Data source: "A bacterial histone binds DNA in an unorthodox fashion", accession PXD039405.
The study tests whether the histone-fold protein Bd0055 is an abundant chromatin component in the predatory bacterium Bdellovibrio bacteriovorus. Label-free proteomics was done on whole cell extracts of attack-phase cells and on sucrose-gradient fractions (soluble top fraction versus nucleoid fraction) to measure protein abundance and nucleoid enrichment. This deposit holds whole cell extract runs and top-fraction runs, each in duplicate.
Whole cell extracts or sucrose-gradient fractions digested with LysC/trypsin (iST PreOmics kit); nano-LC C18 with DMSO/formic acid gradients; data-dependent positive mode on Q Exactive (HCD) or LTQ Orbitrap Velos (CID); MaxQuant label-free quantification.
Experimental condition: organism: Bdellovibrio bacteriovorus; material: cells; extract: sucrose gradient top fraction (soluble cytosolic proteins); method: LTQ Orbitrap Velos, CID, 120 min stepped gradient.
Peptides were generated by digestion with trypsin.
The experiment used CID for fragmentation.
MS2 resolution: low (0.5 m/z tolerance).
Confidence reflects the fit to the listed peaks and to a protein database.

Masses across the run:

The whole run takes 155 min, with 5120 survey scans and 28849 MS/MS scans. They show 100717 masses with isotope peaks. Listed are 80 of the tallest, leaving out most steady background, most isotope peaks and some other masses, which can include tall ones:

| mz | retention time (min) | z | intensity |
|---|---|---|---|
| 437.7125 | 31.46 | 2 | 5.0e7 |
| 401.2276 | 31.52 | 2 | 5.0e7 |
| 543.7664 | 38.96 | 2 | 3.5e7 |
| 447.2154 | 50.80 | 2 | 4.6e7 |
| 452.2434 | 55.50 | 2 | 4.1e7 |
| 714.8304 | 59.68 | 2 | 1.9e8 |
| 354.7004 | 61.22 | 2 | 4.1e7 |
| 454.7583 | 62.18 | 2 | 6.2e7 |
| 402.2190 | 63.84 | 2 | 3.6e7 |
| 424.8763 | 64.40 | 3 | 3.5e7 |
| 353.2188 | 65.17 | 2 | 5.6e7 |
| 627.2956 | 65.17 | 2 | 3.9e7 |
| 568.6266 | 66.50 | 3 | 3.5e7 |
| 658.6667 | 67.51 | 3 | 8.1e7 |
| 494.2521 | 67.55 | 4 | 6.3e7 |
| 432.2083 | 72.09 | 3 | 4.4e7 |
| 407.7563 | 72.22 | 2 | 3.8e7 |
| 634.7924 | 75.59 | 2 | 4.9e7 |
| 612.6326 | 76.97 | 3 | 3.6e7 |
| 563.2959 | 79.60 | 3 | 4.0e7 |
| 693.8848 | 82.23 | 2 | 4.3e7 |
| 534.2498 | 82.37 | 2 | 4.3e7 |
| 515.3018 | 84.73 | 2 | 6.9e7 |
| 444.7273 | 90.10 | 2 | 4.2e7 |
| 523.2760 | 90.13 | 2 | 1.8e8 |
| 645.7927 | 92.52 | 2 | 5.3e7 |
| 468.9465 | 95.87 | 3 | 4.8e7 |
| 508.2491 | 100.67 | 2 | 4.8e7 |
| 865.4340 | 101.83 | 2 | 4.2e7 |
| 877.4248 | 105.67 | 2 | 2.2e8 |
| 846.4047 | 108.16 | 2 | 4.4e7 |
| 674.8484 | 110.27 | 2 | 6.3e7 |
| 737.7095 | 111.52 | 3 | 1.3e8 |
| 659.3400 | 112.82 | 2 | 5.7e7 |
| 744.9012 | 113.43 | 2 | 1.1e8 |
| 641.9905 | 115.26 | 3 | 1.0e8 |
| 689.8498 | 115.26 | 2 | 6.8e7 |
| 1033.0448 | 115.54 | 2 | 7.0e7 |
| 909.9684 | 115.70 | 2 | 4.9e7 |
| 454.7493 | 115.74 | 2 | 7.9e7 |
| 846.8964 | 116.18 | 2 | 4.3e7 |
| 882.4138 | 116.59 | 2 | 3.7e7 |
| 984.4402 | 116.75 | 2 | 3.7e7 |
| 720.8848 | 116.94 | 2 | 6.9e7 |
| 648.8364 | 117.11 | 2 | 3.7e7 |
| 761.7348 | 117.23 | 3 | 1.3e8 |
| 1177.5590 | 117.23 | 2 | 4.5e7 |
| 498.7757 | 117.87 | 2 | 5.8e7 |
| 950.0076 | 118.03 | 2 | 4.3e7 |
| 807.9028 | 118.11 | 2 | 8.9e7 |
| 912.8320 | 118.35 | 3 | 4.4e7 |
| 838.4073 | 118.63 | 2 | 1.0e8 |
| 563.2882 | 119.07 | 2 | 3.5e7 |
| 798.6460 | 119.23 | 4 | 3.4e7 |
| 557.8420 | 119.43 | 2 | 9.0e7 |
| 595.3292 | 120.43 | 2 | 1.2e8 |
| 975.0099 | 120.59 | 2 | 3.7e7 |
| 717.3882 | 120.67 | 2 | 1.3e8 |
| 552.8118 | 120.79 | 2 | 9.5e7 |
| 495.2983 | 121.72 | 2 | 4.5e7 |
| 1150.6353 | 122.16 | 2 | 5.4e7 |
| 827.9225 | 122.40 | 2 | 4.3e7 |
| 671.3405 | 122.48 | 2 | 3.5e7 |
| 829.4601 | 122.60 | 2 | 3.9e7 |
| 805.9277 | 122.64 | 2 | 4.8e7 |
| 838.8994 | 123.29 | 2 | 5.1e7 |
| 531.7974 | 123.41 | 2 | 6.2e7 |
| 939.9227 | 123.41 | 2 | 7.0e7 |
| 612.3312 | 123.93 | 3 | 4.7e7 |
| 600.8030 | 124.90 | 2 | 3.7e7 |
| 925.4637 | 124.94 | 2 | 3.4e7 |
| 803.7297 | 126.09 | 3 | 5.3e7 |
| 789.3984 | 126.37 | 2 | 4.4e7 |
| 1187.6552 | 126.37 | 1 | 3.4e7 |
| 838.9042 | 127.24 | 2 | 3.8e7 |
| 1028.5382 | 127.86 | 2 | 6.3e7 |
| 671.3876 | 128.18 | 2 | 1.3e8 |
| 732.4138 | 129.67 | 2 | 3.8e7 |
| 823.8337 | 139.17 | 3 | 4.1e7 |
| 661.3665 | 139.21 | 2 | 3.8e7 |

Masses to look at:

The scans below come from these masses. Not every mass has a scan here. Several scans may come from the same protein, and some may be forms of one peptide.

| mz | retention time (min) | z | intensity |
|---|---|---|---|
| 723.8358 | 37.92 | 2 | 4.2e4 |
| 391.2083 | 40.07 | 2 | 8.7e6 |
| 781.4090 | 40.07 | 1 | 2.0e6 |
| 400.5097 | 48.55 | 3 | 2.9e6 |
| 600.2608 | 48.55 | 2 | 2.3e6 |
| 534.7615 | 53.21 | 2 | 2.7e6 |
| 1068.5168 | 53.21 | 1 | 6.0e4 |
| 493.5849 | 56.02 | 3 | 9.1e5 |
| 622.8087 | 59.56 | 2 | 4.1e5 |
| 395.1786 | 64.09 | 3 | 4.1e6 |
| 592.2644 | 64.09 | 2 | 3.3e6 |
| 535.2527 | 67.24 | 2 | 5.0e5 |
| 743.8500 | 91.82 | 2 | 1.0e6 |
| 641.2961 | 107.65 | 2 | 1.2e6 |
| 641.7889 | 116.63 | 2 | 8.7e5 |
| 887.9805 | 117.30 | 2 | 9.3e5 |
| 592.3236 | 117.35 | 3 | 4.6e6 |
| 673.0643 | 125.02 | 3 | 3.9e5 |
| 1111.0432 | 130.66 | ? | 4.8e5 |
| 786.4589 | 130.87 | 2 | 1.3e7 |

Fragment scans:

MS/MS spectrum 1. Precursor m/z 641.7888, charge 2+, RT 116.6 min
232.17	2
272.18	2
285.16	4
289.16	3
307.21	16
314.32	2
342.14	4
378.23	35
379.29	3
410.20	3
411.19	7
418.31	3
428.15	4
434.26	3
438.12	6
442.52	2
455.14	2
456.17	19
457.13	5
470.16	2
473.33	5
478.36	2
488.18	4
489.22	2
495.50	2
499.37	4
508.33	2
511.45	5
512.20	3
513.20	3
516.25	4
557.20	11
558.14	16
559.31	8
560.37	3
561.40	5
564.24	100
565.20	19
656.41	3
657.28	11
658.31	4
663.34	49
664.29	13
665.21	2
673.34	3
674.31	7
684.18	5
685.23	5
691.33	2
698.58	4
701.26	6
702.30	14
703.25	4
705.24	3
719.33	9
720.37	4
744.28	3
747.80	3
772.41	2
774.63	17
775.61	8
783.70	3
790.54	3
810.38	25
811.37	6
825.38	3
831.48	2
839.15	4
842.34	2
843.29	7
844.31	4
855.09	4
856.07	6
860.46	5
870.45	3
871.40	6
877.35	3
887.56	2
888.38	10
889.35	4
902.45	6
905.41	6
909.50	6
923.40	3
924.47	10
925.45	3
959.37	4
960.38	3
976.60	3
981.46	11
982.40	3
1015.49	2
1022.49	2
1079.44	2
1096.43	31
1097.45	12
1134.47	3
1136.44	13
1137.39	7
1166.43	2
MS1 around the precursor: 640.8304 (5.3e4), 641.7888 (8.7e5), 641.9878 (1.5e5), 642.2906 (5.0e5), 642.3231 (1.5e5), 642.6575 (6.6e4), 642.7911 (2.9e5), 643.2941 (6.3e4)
Likeliest peptide: WN[+0.9840]GNFVWAC[+57.0215]K, probability 0.99
Source protein: Isocitrate dehydrogenase [NADP] (icdA, Q6MH39)
Fragment ions:
| m/z | ion |
|---|---|
| 307.21 | y2 |
| 378.23 | y3 |
| 564.24 | y4 |
| 663.34 | y5 |
| 810.38 | y6 |
| 924.47 | y7 |
| 981.46 | y8 |
| 1096.43 | y9 |
| 719.33 | b6 |
| 905.41 | b7 |
| 1136.44 | b9 |
| 289.16 | y2-H2O |
| 1079.44 | y9-NH3 |
| 285.16 | b2-NH3 |
| 342.14 | b3-NH3 |
| 455.14 | b4-H2O |
| 456.17 | b4-NH3 |
| 701.26 | b6-H2O |
| 702.30 | b6-NH3 |
| 888.38 | b7-NH3 |
| 959.37 | b8-NH3 |
| 379.29 | y3 isotope |
| 457.13 | b4-NH3 isotope |
| 565.20 | y4 isotope |
| 664.29 | y5 isotope |
| 703.25 | b6-NH3 isotope |
| 720.37 | b6 isotope |
| 811.37 | y6 isotope |
| 889.35 | b7-NH3 isotope |
| 925.45 | y7 isotope |
| 960.38 | b8-NH3 isotope |
| 982.40 | y8 isotope |
| 1097.45 | y9 isotope |
| 1137.39 | b9 isotope |

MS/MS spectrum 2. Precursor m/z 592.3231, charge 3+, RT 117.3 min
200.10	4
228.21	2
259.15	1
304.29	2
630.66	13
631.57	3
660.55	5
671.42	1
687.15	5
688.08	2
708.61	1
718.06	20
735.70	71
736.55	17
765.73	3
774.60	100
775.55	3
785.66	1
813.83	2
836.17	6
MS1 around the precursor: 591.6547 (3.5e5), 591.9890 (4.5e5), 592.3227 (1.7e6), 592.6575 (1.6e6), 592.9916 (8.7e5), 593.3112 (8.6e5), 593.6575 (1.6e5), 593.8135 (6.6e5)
Likeliest peptide: NILDGTVFREPIIC[+57.0215]K, probability 0.90
Source protein: Isocitrate dehydrogenase [NADP] (icdA, Q6MH39)
Fragment ions:
| m/z | ion |
|---|---|
| 630.66 | y5 |
| 660.55 | y11++ |
| 718.06 | y12++ |
| 774.60 | y13++ |
| 228.21 | b2 |
| 200.10 | a2 |
| 631.57 | y5 isotope |

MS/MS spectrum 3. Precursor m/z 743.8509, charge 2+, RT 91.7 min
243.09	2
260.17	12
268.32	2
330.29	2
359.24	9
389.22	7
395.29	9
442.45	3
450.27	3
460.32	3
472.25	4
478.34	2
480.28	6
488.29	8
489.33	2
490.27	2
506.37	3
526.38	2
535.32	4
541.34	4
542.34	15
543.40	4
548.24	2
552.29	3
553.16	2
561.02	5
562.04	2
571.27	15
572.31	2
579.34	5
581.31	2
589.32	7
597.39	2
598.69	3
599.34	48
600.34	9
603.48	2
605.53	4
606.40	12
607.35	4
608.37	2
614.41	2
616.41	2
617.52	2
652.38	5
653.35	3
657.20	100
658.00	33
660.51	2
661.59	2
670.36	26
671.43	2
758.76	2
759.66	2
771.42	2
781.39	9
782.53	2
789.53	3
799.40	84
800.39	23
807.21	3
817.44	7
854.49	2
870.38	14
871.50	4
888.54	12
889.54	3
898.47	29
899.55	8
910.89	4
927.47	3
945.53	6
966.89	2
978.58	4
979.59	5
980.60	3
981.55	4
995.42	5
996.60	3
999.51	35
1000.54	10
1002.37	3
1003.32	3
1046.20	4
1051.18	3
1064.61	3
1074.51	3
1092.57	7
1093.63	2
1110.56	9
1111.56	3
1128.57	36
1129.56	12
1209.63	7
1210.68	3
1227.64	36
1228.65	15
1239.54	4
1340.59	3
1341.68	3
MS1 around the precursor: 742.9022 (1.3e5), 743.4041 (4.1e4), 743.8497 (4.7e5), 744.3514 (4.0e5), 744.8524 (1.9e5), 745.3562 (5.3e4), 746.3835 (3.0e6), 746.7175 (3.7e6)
Likeliest peptide: VC[+57.0215]VETVEAGFM[+15.9949]TK, probability 0.99
Source protein: Isocitrate dehydrogenase [NADP] (icdA, Q6MH39)
Fragment ions:
| m/z | ion |
|---|---|
| 395.29 | y3 |
| 542.34 | y4 |
| 599.34 | y5 |
| 670.36 | y6 |
| 799.40 | y7 |
| 898.47 | y8 |
| 999.51 | y9 |
| 1128.57 | y10 |
| 1227.64 | y11 |
| 260.17 | b2 |
| 359.24 | b3 |
| 488.29 | b4 |
| 589.32 | b5 |
| 817.44 | b7 |
| 888.54 | b8 |
| 945.53 | b9 |
| 1092.57 | b10 |
| 1239.54 | b11 |
| 1340.59 | b12 |
| 581.31 | y5-H2O |
| 652.38 | y6-H2O |
| 781.39 | y7-H2O |
| 981.55 | y9-H2O |
| 1110.56 | y10-H2O |
| 1209.63 | y11-H2O |
| 571.27 | b5-H2O |
| 870.38 | b8-H2O |
| 927.47 | b9-H2O |
| 1074.51 | b10-H2O |
| 460.32 | a4 |
| 489.33 | b4 isotope |
| 543.40 | y4 isotope |
| 600.34 | y5 isotope |
| 671.43 | y6 isotope |
| 782.53 | y7-H2O isotope |
| 800.39 | y7 isotope |
| 871.50 | b8-H2O isotope |
| 889.54 | b8 isotope |
| 899.55 | y8 isotope |
| 1000.54 | y9 isotope |
| 1093.63 | b10 isotope |
| 1129.56 | y10 isotope |
| 1228.65 | y11 isotope |
| 1341.68 | b12 isotope |

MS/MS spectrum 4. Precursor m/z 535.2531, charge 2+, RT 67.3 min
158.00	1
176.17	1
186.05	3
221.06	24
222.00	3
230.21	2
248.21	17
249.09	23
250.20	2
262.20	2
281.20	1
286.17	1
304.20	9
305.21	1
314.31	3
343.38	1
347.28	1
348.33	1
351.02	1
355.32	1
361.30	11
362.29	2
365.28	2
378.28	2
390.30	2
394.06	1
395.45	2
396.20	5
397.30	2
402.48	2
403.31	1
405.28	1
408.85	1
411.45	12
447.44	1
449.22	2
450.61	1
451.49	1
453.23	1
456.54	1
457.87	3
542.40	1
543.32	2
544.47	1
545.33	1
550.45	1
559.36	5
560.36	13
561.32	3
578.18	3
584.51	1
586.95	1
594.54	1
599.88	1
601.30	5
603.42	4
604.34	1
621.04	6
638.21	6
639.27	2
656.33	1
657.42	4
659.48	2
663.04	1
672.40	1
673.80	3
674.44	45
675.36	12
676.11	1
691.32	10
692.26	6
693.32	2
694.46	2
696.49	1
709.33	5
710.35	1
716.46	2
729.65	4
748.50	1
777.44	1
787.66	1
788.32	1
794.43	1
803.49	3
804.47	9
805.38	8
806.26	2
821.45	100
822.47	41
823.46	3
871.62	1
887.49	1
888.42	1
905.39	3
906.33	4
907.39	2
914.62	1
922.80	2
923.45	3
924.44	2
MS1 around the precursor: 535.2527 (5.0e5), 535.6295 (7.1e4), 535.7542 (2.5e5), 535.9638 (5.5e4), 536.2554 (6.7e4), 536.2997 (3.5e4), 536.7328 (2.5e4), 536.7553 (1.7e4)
Likeliest peptide: unidentified

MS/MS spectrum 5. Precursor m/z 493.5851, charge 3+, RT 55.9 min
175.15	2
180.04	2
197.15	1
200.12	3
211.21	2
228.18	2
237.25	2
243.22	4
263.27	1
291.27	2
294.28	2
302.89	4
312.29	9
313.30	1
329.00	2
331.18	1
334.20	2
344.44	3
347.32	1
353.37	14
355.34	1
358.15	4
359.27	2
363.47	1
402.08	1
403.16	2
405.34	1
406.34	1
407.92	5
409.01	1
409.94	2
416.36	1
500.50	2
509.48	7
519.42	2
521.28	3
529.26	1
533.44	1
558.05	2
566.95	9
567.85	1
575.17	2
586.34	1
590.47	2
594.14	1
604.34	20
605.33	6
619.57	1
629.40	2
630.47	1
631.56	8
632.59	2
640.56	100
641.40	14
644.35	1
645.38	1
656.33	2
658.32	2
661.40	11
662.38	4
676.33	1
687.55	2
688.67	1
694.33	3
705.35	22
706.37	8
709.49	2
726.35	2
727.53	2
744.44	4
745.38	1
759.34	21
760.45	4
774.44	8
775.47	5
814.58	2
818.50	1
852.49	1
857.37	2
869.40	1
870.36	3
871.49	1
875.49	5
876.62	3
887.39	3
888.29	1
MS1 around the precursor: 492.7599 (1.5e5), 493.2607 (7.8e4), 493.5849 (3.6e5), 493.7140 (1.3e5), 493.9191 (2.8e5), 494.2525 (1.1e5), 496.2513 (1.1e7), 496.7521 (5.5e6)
Likeliest peptide: AKFDAAGITYEHR, probability 0.99
Source protein: Isocitrate dehydrogenase [NADP] (icdA, Q6MH39)
Fragment ions:
| m/z | ion |
|---|---|
| 175.15 | y1 |
| 312.29 | y2 |
| 705.35 | y5 |
| 353.37 | y5++ |
| 409.94 | y6++ |
| 509.48 | y9++ |
| 566.95 | y10++ |
| 640.56 | y11++ |
| 200.12 | b2 |
| 661.40 | b7 |
| 774.44 | b8 |
| 604.34 | y4 or b6 |
| 662.38 | b7 isotope |
| 706.37 | y5 isotope |
| 775.47 | b8 isotope |

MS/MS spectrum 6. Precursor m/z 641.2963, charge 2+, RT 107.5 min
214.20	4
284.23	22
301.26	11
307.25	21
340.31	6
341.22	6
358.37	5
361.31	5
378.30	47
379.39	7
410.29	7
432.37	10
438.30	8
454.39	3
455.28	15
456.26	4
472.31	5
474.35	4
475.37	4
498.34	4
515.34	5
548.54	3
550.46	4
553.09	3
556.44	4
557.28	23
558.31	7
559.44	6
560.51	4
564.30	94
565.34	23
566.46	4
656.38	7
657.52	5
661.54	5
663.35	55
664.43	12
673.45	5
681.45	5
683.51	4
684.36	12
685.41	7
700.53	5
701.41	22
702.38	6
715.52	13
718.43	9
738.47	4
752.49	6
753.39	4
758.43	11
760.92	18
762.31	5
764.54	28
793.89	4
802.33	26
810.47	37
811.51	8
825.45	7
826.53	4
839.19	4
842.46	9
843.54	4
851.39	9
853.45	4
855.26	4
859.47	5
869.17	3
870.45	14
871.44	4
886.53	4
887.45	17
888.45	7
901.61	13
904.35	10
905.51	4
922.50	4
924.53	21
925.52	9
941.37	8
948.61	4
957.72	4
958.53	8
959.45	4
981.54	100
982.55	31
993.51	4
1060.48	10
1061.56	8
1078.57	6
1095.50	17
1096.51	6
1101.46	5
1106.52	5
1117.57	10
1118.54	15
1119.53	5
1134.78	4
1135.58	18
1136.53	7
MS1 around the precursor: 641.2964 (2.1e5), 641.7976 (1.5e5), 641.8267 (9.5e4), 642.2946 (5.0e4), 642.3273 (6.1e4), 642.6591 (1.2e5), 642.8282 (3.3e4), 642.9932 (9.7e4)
Against scan 1, this peptide measures about 0.99 Da lighter. Shared peaks include scan 1's y2, y3, y4, y5, y6, y7 and y8.
Likeliest peptide: WNGNFVWAC[+57.0215]K, probability 0.99
Source protein: Isocitrate dehydrogenase [NADP] (icdA, Q6MH39)
Fragment ions:
| m/z | ion |
|---|---|
| 307.25 | y2 |
| 378.30 | y3 |
| 564.30 | y4 |
| 663.35 | y5 |
| 810.47 | y6 |
| 924.53 | y7 |
| 981.54 | y8 |
| 1095.50 | y9 |
| 301.26 | b2 |
| 472.31 | b4 |
| 718.43 | b6 |
| 904.35 | b7 |
| 1135.58 | b9 |
| 361.31 | y3-NH3 |
| 1078.57 | y9-NH3 |
| 284.23 | b2-NH3 |
| 340.31 | b3-H2O |
| 455.28 | b4-NH3 |
| 701.41 | b6-NH3 |
| 886.53 | b7-H2O |
| 887.45 | b7-NH3 |
| 958.53 | b8-NH3 |
| 1117.57 | b9-H2O |
| 1118.54 | b9-NH3 |
| 379.39 | y3 isotope |
| 456.26 | b4-NH3 isotope |
| 565.34 | y4 isotope |
| 664.43 | y5 isotope |
| 702.38 | b6-NH3 isotope |
| 811.51 | y6 isotope |
| 888.45 | b7-NH3 isotope |
| 905.51 | b7 isotope |
| 925.52 | y7 isotope |
| 959.45 | b8-NH3 isotope |
| 982.55 | y8 isotope |
| 1096.51 | y9 isotope |
| 1119.53 | b9-NH3 isotope |
| 1136.53 | b9 isotope |

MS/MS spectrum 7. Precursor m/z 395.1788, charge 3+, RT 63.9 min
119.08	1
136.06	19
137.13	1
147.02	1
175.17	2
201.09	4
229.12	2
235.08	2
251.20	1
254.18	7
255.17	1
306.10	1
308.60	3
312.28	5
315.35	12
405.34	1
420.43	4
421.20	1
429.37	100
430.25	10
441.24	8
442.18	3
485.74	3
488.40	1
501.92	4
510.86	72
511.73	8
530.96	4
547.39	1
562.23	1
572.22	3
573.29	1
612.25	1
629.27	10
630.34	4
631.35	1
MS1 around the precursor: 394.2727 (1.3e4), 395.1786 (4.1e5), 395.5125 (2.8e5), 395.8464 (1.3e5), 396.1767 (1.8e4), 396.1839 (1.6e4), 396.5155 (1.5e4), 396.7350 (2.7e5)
Likeliest peptide: YYDLGMEHR, probability 0.99
Source protein: Isocitrate dehydrogenase [NADP] (icdA, Q6MH39)
Fragment ions:
| m/z | ion |
|---|---|
| 175.17 | y1 |
| 312.28 | y2 |
| 441.24 | y3 |
| 572.22 | y4 |
| 629.27 | y5 |
| 315.35 | y5++ |
| 429.37 | y7++ |
| 510.86 | y8++ |
| 442.18 | b3 |
| 501.92 | y8-H2O++ |
| 136.06 | imm(Y) |
| 573.29 | y4 isotope |
| 630.34 | y5 isotope |

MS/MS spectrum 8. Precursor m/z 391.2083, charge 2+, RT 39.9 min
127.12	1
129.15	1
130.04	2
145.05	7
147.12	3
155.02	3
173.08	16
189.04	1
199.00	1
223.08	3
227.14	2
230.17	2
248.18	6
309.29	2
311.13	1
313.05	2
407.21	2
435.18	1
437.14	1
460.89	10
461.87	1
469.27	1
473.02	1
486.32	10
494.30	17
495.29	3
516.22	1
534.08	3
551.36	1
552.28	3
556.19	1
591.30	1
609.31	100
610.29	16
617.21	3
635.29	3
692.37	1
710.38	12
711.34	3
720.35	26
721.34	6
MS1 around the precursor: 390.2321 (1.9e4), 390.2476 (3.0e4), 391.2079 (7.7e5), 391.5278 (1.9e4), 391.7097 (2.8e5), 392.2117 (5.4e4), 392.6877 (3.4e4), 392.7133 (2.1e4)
Likeliest peptide: ATDFVTK, probability 0.99
Source protein: Isocitrate dehydrogenase [NADP] (icdA, Q6MH39)
Fragment ions:
| m/z | ion |
|---|---|
| 147.12 | y1 |
| 248.18 | y2 |
| 494.30 | y4 |
| 609.31 | y5 |
| 710.38 | y6 |
| 173.08 | b2 |
| 635.29 | b6 |
| 155.02 | b2-H2O |
| 617.21 | b6-H2O |
| 145.05 | a2 |
| 495.29 | y4 isotope |
| 610.29 | y5 isotope |
| 711.34 | y6 isotope |

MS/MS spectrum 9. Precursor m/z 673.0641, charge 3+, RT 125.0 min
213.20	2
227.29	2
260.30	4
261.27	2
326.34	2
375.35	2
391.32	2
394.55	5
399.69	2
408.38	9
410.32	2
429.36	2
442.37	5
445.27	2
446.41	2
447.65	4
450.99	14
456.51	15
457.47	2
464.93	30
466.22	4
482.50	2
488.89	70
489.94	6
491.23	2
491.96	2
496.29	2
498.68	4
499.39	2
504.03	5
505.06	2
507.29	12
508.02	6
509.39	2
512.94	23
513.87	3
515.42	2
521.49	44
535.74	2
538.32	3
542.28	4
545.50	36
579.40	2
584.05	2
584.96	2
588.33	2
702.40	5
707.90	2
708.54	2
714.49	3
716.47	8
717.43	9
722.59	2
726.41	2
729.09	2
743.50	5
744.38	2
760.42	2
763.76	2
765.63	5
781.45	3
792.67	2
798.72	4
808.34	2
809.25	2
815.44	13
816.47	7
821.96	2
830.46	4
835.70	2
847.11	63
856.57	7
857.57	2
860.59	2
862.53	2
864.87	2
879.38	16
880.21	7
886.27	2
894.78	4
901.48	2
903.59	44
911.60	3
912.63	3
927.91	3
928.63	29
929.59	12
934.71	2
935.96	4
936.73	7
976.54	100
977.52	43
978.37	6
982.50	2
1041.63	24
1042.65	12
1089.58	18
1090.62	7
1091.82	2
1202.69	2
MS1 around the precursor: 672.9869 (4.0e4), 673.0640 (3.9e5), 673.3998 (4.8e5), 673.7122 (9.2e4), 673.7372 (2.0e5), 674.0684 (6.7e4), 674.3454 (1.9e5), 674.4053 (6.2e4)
Likeliest peptide: FIK[+57.0215]QQLILPYLDIDIK, probability 0.85
Source protein: Isocitrate dehydrogenase [NADP] (icdA, Q6MH39)
Fragment ions:
| m/z | ion |
|---|---|
| 260.30 | y2 |
| 375.35 | y3 |
| 716.47 | y6 |
| 976.54 | y8 |
| 488.89 | y8++ |
| 1089.58 | y9 |
| 545.50 | y9++ |
| 1202.69 | y10 |
| 722.59 | y12++ |
| 702.40 | b5 |
| 815.44 | b6 |
| 408.38 | b6++ |
| 928.63 | b7 |
| 464.93 | b7++ |
| 1041.63 | b8 |
| 521.49 | b8++ |
| 707.90 | b11++ |
| 821.96 | b13++ |
| 911.60 | b7-NH3 |
| 816.47 | b6 isotope |
| 929.59 | b7 isotope |
| 977.52 | y8 isotope |
| 1042.65 | b8 isotope |
| 1090.62 | y9 isotope |

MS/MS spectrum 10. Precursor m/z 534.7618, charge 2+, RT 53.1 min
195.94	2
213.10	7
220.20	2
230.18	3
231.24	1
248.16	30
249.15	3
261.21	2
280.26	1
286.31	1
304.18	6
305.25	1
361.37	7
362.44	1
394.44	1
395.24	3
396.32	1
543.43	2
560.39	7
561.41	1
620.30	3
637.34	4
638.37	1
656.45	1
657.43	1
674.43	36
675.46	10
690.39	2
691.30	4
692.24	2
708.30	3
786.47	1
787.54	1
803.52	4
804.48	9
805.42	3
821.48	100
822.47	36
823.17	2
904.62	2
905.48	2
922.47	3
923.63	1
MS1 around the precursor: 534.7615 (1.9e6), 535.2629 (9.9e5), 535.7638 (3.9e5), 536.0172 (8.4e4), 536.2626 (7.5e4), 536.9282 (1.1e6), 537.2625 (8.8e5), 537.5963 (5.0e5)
Likeliest peptide: SC[+57.0215]FNQALTK, probability 0.99
Source protein: Isocitrate dehydrogenase [NADP] (icdA, Q6MH39)
Fragment ions:
| m/z | ion |
|---|---|
| 361.37 | y3 |
| 560.39 | y5 |
| 674.43 | y6 |
| 821.48 | y7 |
| 395.24 | b3 |
| 637.34 | b5 |
| 708.30 | b6 |
| 922.47 | b8 |
| 620.30 | b5-NH3 |
| 691.30 | b6-NH3 |
| 905.48 | b8-NH3 |
| 220.20 | a2 |
| 248.16 | b2 or y2 |
| 804.48 | y7-NH3 or b7-NH3 |
| 362.44 | y3 isotope |
| 396.32 | b3 isotope |
| 561.41 | y5 isotope |
| 638.37 | b5 isotope |
| 675.46 | y6 isotope |
| 692.24 | b6-NH3 isotope |
| 822.47 | y7 isotope |
| 923.63 | b8 isotope |

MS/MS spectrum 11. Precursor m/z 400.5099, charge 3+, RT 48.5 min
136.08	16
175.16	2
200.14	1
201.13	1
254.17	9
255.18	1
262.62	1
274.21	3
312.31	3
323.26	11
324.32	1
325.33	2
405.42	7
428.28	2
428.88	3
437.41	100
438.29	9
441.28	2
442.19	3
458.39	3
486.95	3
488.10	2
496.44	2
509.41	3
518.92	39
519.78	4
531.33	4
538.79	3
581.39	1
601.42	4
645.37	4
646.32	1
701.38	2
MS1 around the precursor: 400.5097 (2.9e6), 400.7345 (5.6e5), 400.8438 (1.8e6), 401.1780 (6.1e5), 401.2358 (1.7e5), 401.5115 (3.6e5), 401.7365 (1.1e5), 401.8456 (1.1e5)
Against scan 7, the neutral mass is about 15.99 Da heavier. Shared peaks include that scan's b3, y1, y2 and y3. Moved by the same mass, divided by the ion's charge: that scan's y5 to 645.37, y5++ to 323.26, y7++ to 437.41, y8++ to 518.92.
Likeliest peptide: YYDLGM[+15.9949]EHR, probability 0.99
Source protein: Isocitrate dehydrogenase [NADP] (icdA, Q6MH39)
Fragment ions:
| m/z | ion |
|---|---|
| 175.16 | y1 |
| 312.31 | y2 |
| 441.28 | y3 |
| 645.37 | y5 |
| 323.26 | y5++ |
| 437.41 | y7++ |
| 518.92 | y8++ |
| 442.19 | b3 |
| 136.08 | imm(Y) |
| 646.32 | y5 isotope |

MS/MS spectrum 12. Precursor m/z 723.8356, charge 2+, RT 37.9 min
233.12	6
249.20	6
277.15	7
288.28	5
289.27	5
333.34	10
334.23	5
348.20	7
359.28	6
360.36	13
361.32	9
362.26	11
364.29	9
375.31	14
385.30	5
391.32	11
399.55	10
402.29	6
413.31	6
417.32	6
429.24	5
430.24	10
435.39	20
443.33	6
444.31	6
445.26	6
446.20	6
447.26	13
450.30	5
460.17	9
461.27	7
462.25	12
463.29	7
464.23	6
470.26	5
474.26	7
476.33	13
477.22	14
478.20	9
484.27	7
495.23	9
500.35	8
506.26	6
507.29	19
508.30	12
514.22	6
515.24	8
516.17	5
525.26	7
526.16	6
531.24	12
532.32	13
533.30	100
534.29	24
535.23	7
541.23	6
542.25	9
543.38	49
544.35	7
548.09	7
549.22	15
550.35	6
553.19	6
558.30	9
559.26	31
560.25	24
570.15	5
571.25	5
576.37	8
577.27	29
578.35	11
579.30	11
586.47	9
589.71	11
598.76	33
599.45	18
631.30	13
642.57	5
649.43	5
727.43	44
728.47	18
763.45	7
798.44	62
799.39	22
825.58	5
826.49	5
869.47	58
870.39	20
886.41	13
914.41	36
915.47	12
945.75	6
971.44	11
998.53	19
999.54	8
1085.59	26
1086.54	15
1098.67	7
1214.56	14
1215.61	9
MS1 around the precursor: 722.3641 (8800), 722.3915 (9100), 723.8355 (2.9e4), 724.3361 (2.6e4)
Likeliest peptide: TMESEAAH[+57.0215]GTVTR, probability 0.75
Source protein: Isocitrate dehydrogenase [NADP] (icdA, Q6MH39), if the peptide is right
Fragment ions:
| m/z | ion |
|---|---|
| 375.31 | y3 |
| 476.33 | y4 |
| 533.30 | y5 |
| 727.43 | y6 |
| 364.29 | y6++ |
| 798.44 | y7 |
| 869.47 | y8 |
| 435.39 | y8++ |
| 998.53 | y9 |
| 1085.59 | y10 |
| 543.38 | y10++ |
| 1214.56 | y11 |
| 233.12 | b2 |
| 362.26 | b3 |
| 914.41 | b8 |
| 971.44 | b9 |
| 586.47 | b11++ |
| 598.76 | y11-H2O++ |
| 631.30 | b6-H2O |
| 886.41 | a8 |
| 534.29 | y5 isotope |
| 728.47 | y6 isotope |
| 799.39 | y7 isotope |
| 870.39 | y8 isotope |
| 915.47 | b8 isotope |
| 999.54 | y9 isotope |
| 1086.54 | y10 isotope |
| 1215.61 | y11 isotope |

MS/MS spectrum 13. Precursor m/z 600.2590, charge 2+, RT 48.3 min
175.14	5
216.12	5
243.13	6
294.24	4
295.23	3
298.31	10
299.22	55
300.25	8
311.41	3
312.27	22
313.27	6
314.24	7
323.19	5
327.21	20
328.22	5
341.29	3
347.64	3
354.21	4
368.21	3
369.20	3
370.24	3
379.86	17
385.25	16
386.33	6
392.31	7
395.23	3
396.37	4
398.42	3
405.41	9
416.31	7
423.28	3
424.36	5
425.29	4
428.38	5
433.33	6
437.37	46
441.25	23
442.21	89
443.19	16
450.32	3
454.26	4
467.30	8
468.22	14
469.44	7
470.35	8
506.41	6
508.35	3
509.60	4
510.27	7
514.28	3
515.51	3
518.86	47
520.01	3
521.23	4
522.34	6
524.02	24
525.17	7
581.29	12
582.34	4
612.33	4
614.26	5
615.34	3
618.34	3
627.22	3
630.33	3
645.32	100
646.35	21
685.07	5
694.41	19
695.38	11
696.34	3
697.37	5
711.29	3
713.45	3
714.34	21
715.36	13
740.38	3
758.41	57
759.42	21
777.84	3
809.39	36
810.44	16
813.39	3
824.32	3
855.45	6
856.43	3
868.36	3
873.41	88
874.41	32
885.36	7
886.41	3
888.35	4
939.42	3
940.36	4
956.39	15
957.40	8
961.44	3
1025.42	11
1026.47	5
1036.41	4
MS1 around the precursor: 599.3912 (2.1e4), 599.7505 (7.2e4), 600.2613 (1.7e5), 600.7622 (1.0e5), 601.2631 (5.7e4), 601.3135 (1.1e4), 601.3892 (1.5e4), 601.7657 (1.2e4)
Same neutral mass as scan 11, at another charge and at about the same time. Shared peaks include scan 11's b3, y1, y2, y3, y5, y7++ and y8++.
Likeliest peptide: YYDLGM[+15.9949]EHR, probability 0.99
Source protein: Isocitrate dehydrogenase [NADP] (icdA, Q6MH39)
Fragment ions:
| m/z | ion |
|---|---|
| 175.14 | y1 |
| 312.27 | y2 |
| 441.25 | y3 |
| 645.32 | y5 |
| 758.41 | y6 |
| 379.86 | y6++ |
| 873.41 | y7 |
| 437.37 | y7++ |
| 1036.41 | y8 |
| 518.86 | y8++ |
| 327.21 | b2 |
| 442.21 | b3 |
| 612.33 | b5 |
| 888.35 | b7 |
| 1025.42 | b8 |
| 294.24 | y2-H2O |
| 423.28 | y3-H2O |
| 740.38 | y6-H2O |
| 855.45 | y7-H2O |
| 299.22 | a2 |
| 443.19 | b3 isotope |
| 646.35 | y5 isotope |
| 874.41 | y7 isotope |
| 1026.47 | b8 isotope |

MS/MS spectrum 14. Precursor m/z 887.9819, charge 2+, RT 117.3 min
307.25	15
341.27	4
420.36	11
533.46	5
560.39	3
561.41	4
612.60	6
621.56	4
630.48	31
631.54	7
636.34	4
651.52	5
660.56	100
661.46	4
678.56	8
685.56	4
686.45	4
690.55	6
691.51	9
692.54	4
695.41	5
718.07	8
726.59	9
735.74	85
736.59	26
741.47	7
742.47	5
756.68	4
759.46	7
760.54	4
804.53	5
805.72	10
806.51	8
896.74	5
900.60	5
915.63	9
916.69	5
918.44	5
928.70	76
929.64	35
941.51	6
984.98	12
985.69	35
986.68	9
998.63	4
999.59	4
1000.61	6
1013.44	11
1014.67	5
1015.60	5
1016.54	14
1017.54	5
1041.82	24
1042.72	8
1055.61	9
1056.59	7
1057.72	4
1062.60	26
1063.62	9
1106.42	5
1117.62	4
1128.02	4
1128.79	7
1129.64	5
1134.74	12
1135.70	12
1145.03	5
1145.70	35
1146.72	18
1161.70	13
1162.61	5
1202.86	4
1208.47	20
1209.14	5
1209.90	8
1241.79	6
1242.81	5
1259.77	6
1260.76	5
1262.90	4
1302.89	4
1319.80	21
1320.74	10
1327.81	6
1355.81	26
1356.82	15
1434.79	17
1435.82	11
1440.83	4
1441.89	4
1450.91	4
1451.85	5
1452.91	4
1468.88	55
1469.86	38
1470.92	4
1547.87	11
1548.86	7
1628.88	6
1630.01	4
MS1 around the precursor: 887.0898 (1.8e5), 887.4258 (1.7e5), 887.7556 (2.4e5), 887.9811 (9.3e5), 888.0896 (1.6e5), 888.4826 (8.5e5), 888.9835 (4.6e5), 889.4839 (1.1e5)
Same neutral mass as scan 2, at another charge and at about the same time. The peaks in common include that scan's y5, y11++ and y12++.
Likeliest peptide: NILDGTVFREPIIC[+57.0215]K, probability 0.99
Source protein: Isocitrate dehydrogenase [NADP] (icdA, Q6MH39)
Fragment ions:
| m/z | ion |
|---|---|
| 307.25 | y2 |
| 420.36 | y3 |
| 533.46 | y4 |
| 630.48 | y5 |
| 759.46 | y6 |
| 915.63 | y7 |
| 1062.60 | y8 |
| 1161.70 | y9 |
| 1319.80 | y11 |
| 660.56 | y11++ |
| 1434.79 | y12 |
| 718.07 | y12++ |
| 1547.87 | y13 |
| 341.27 | b3 |
| 1016.54 | b9 |
| 1145.70 | b10 |
| 1355.81 | b12 |
| 1468.88 | b13 |
| 1628.88 | b14 |
| 741.47 | y6-H2O |
| 695.41 | b7-H2O |
| 998.63 | b9-H2O |
| 1450.91 | b13-H2O |
| 1451.85 | b13-NH3 |
| 1117.62 | a10 |
| 1327.81 | a12 |
| 1440.83 | a13 |
| 631.54 | y5 isotope |
| 760.54 | y6 isotope |
| 916.69 | y7 isotope |
| 1017.54 | b9 isotope |
| 1063.62 | y8 isotope |
| 1146.72 | b10 isotope |
| 1162.61 | y9 isotope |
| 1320.74 | y11 isotope |
| 1356.82 | b12 isotope |
| 1435.82 | y12 isotope |
| 1452.91 | b13-NH3 isotope |
| 1469.86 | b13 isotope |
| 1548.86 | y13 isotope |
| 1630.01 | b14 isotope |

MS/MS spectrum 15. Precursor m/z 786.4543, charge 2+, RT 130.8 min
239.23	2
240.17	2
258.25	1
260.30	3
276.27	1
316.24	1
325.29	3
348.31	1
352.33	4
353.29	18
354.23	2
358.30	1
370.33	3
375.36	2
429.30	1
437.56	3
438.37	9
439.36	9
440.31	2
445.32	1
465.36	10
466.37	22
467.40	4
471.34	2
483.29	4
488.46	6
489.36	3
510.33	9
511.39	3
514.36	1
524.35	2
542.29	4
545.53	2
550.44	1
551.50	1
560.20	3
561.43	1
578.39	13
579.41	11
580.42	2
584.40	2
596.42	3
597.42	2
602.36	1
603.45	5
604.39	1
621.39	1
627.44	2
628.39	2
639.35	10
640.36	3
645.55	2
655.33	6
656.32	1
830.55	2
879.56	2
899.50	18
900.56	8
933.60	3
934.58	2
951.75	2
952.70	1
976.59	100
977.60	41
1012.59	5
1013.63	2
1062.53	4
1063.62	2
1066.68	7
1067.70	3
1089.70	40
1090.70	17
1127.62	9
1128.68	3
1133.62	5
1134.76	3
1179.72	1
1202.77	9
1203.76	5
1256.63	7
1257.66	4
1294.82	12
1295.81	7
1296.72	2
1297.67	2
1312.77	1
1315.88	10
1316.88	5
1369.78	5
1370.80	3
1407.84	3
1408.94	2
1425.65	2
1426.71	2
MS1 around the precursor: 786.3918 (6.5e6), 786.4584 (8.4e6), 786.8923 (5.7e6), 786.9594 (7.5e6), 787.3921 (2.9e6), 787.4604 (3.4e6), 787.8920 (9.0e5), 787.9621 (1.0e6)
Compared with scan 9, this peptide measures about 445.28 Da lighter. Recurring here: scan 9's y2, y8, y9, y9++ and y10. Shifted by that mass: scan 9's b6 to 370.33 (b3 here), b7 to 483.29 (b4 here), b8 to 596.42 (b5 here).
Likeliest peptide: QQLILPYLDIDIK, probability 0.99
Source protein: Isocitrate dehydrogenase [NADP] (icdA, Q6MH39)
Fragment ions:
| m/z | ion |
|---|---|
| 260.30 | y2 |
| 488.46 | y4 |
| 603.45 | y5 |
| 976.59 | y8 |
| 1089.70 | y9 |
| 545.53 | y9++ |
| 1202.77 | y10 |
| 1315.88 | y11 |
| 370.33 | b3 |
| 483.29 | b4 |
| 596.42 | b5 |
| 1312.77 | b11 |
| 239.23 | b2-H2O |
| 352.33 | b3-H2O |
| 353.29 | b3-NH3 |
| 465.36 | b4-H2O |
| 466.37 | b4-NH3 |
| 578.39 | b5-H2O |
| 1066.68 | b9-H2O |
| 1294.82 | b11-H2O |
| 1407.84 | b12-H2O |
| 354.23 | b3-NH3 isotope |
| 467.40 | b4-NH3 isotope |
| 597.42 | b5 isotope |
| 604.39 | y5 isotope |
| 977.60 | y8 isotope |
| 1090.70 | y9 isotope |
| 1203.76 | y10 isotope |
| 1316.88 | y11 isotope |

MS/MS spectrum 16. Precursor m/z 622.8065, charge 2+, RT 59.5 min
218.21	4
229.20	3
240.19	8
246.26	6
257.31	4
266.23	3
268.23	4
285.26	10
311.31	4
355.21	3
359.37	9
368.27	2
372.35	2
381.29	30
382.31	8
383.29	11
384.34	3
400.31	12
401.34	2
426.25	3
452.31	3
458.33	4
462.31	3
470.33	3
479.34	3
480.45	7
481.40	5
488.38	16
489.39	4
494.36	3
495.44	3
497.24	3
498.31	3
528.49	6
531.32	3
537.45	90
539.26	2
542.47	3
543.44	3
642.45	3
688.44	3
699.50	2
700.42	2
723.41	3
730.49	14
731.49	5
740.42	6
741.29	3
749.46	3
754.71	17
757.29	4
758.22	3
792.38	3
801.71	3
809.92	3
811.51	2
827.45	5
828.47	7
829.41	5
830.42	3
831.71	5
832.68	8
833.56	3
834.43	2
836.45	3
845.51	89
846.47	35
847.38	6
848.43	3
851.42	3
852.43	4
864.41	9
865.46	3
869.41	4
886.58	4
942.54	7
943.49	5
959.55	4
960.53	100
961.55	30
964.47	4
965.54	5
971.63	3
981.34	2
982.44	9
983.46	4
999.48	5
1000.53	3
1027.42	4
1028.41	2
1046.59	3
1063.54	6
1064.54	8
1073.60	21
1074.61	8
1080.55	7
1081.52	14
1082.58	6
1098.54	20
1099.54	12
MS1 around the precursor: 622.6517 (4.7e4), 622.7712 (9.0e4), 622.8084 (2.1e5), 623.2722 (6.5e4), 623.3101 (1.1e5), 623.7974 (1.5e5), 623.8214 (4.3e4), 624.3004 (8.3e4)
Likeliest peptide: GNLDN[+0.9840]NQELVK, probability 0.85; alternatively GNLDNN[+0.9840]QELVK, probability 0.05
The doubt is over which residue is modified.
Source protein: Isocitrate dehydrogenase [NADP] (icdA, Q6MH39)
Fragment ions, taking the likeliest candidate:
| m/z | ion |
|---|---|
| 246.26 | y2 |
| 359.37 | y3 |
| 488.38 | y4 |
| 730.49 | y6 |
| 845.51 | y7 |
| 960.53 | y8 |
| 1073.60 | y9 |
| 537.45 | y9++ |
| 285.26 | b3 |
| 400.31 | b4 |
| 757.29 | b7 |
| 999.48 | b9 |
| 1098.54 | b10 |
| 229.20 | y2-NH3 |
| 470.33 | y4-H2O |
| 827.45 | y7-H2O |
| 828.47 | y7-NH3 |
| 942.54 | y8-H2O |
| 268.23 | b3-NH3 |
| 383.29 | b4-NH3 |
| 497.24 | b5-H2O |
| 740.42 | b7-NH3 |
| 869.41 | b8-NH3 |
| 982.44 | b9-NH3 |
| 1080.55 | b10-H2O |
| 1081.52 | b10-NH3 |
| 257.31 | a3 |
| 372.35 | a4 |
| 384.34 | b4-NH3 isotope |
| 401.34 | b4 isotope |
| 489.39 | y4 isotope |
| 731.49 | y6 isotope |
| 741.29 | b7-NH3 isotope |
| 846.47 | y7 isotope |
| 961.55 | y8 isotope |
| 983.46 | b9-NH3 isotope |
| 1000.53 | b9 isotope |
| 1074.61 | y9 isotope |
| 1082.58 | b10-NH3 isotope |
| 1099.54 | b10 isotope |

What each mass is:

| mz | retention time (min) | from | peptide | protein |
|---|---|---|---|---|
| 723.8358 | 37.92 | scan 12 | TMESEAAH[+57.0215]GTVTR (uncertain) | icdA, if the peptide is right |
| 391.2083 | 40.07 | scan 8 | ATDFVTK | icdA |
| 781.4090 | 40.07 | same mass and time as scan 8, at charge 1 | ATDFVTK | icdA |
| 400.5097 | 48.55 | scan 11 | YYDLGM[+15.9949]EHR | icdA |
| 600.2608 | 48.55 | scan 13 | YYDLGM[+15.9949]EHR | icdA |
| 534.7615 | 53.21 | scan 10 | SC[+57.0215]FNQALTK | icdA |
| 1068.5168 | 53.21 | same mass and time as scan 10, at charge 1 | SC[+57.0215]FNQALTK | icdA |
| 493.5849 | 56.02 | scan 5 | AKFDAAGITYEHR | icdA |
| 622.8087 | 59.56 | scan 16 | GNLDN[+0.9840]NQELVK (site uncertain) | icdA |
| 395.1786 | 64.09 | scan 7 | YYDLGMEHR | icdA |
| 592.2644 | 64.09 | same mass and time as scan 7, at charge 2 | YYDLGMEHR | icdA |
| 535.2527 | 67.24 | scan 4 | unknown | - |
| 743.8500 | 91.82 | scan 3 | VC[+57.0215]VETVEAGFM[+15.9949]TK | icdA |
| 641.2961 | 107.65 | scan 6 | WNGNFVWAC[+57.0215]K | icdA |
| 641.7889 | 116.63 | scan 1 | WN[+0.9840]GNFVWAC[+57.0215]K | icdA |
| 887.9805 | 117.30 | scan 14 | NILDGTVFREPIIC[+57.0215]K | icdA |
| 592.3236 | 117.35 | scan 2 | NILDGTVFREPIIC[+57.0215]K | icdA |
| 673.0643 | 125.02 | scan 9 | FIK[+57.0215]QQLILPYLDIDIK | icdA |
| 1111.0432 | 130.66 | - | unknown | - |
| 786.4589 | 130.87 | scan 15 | QQLILPYLDIDIK | icdA |

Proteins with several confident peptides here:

- Scans 1, 2, 3, 5, 6, 7, 8, 9, 10, 11, 13, 14, 15 and 16: 10 peptides of Isocitrate dehydrogenase [NADP] (icdA, Q6MH39). These scans cover residues 25-49, 101-115, 141-147, 194-202, 236-248, 260-269, 343-353 and 361-373 of its 409 residues. Scan 12 may belong here too.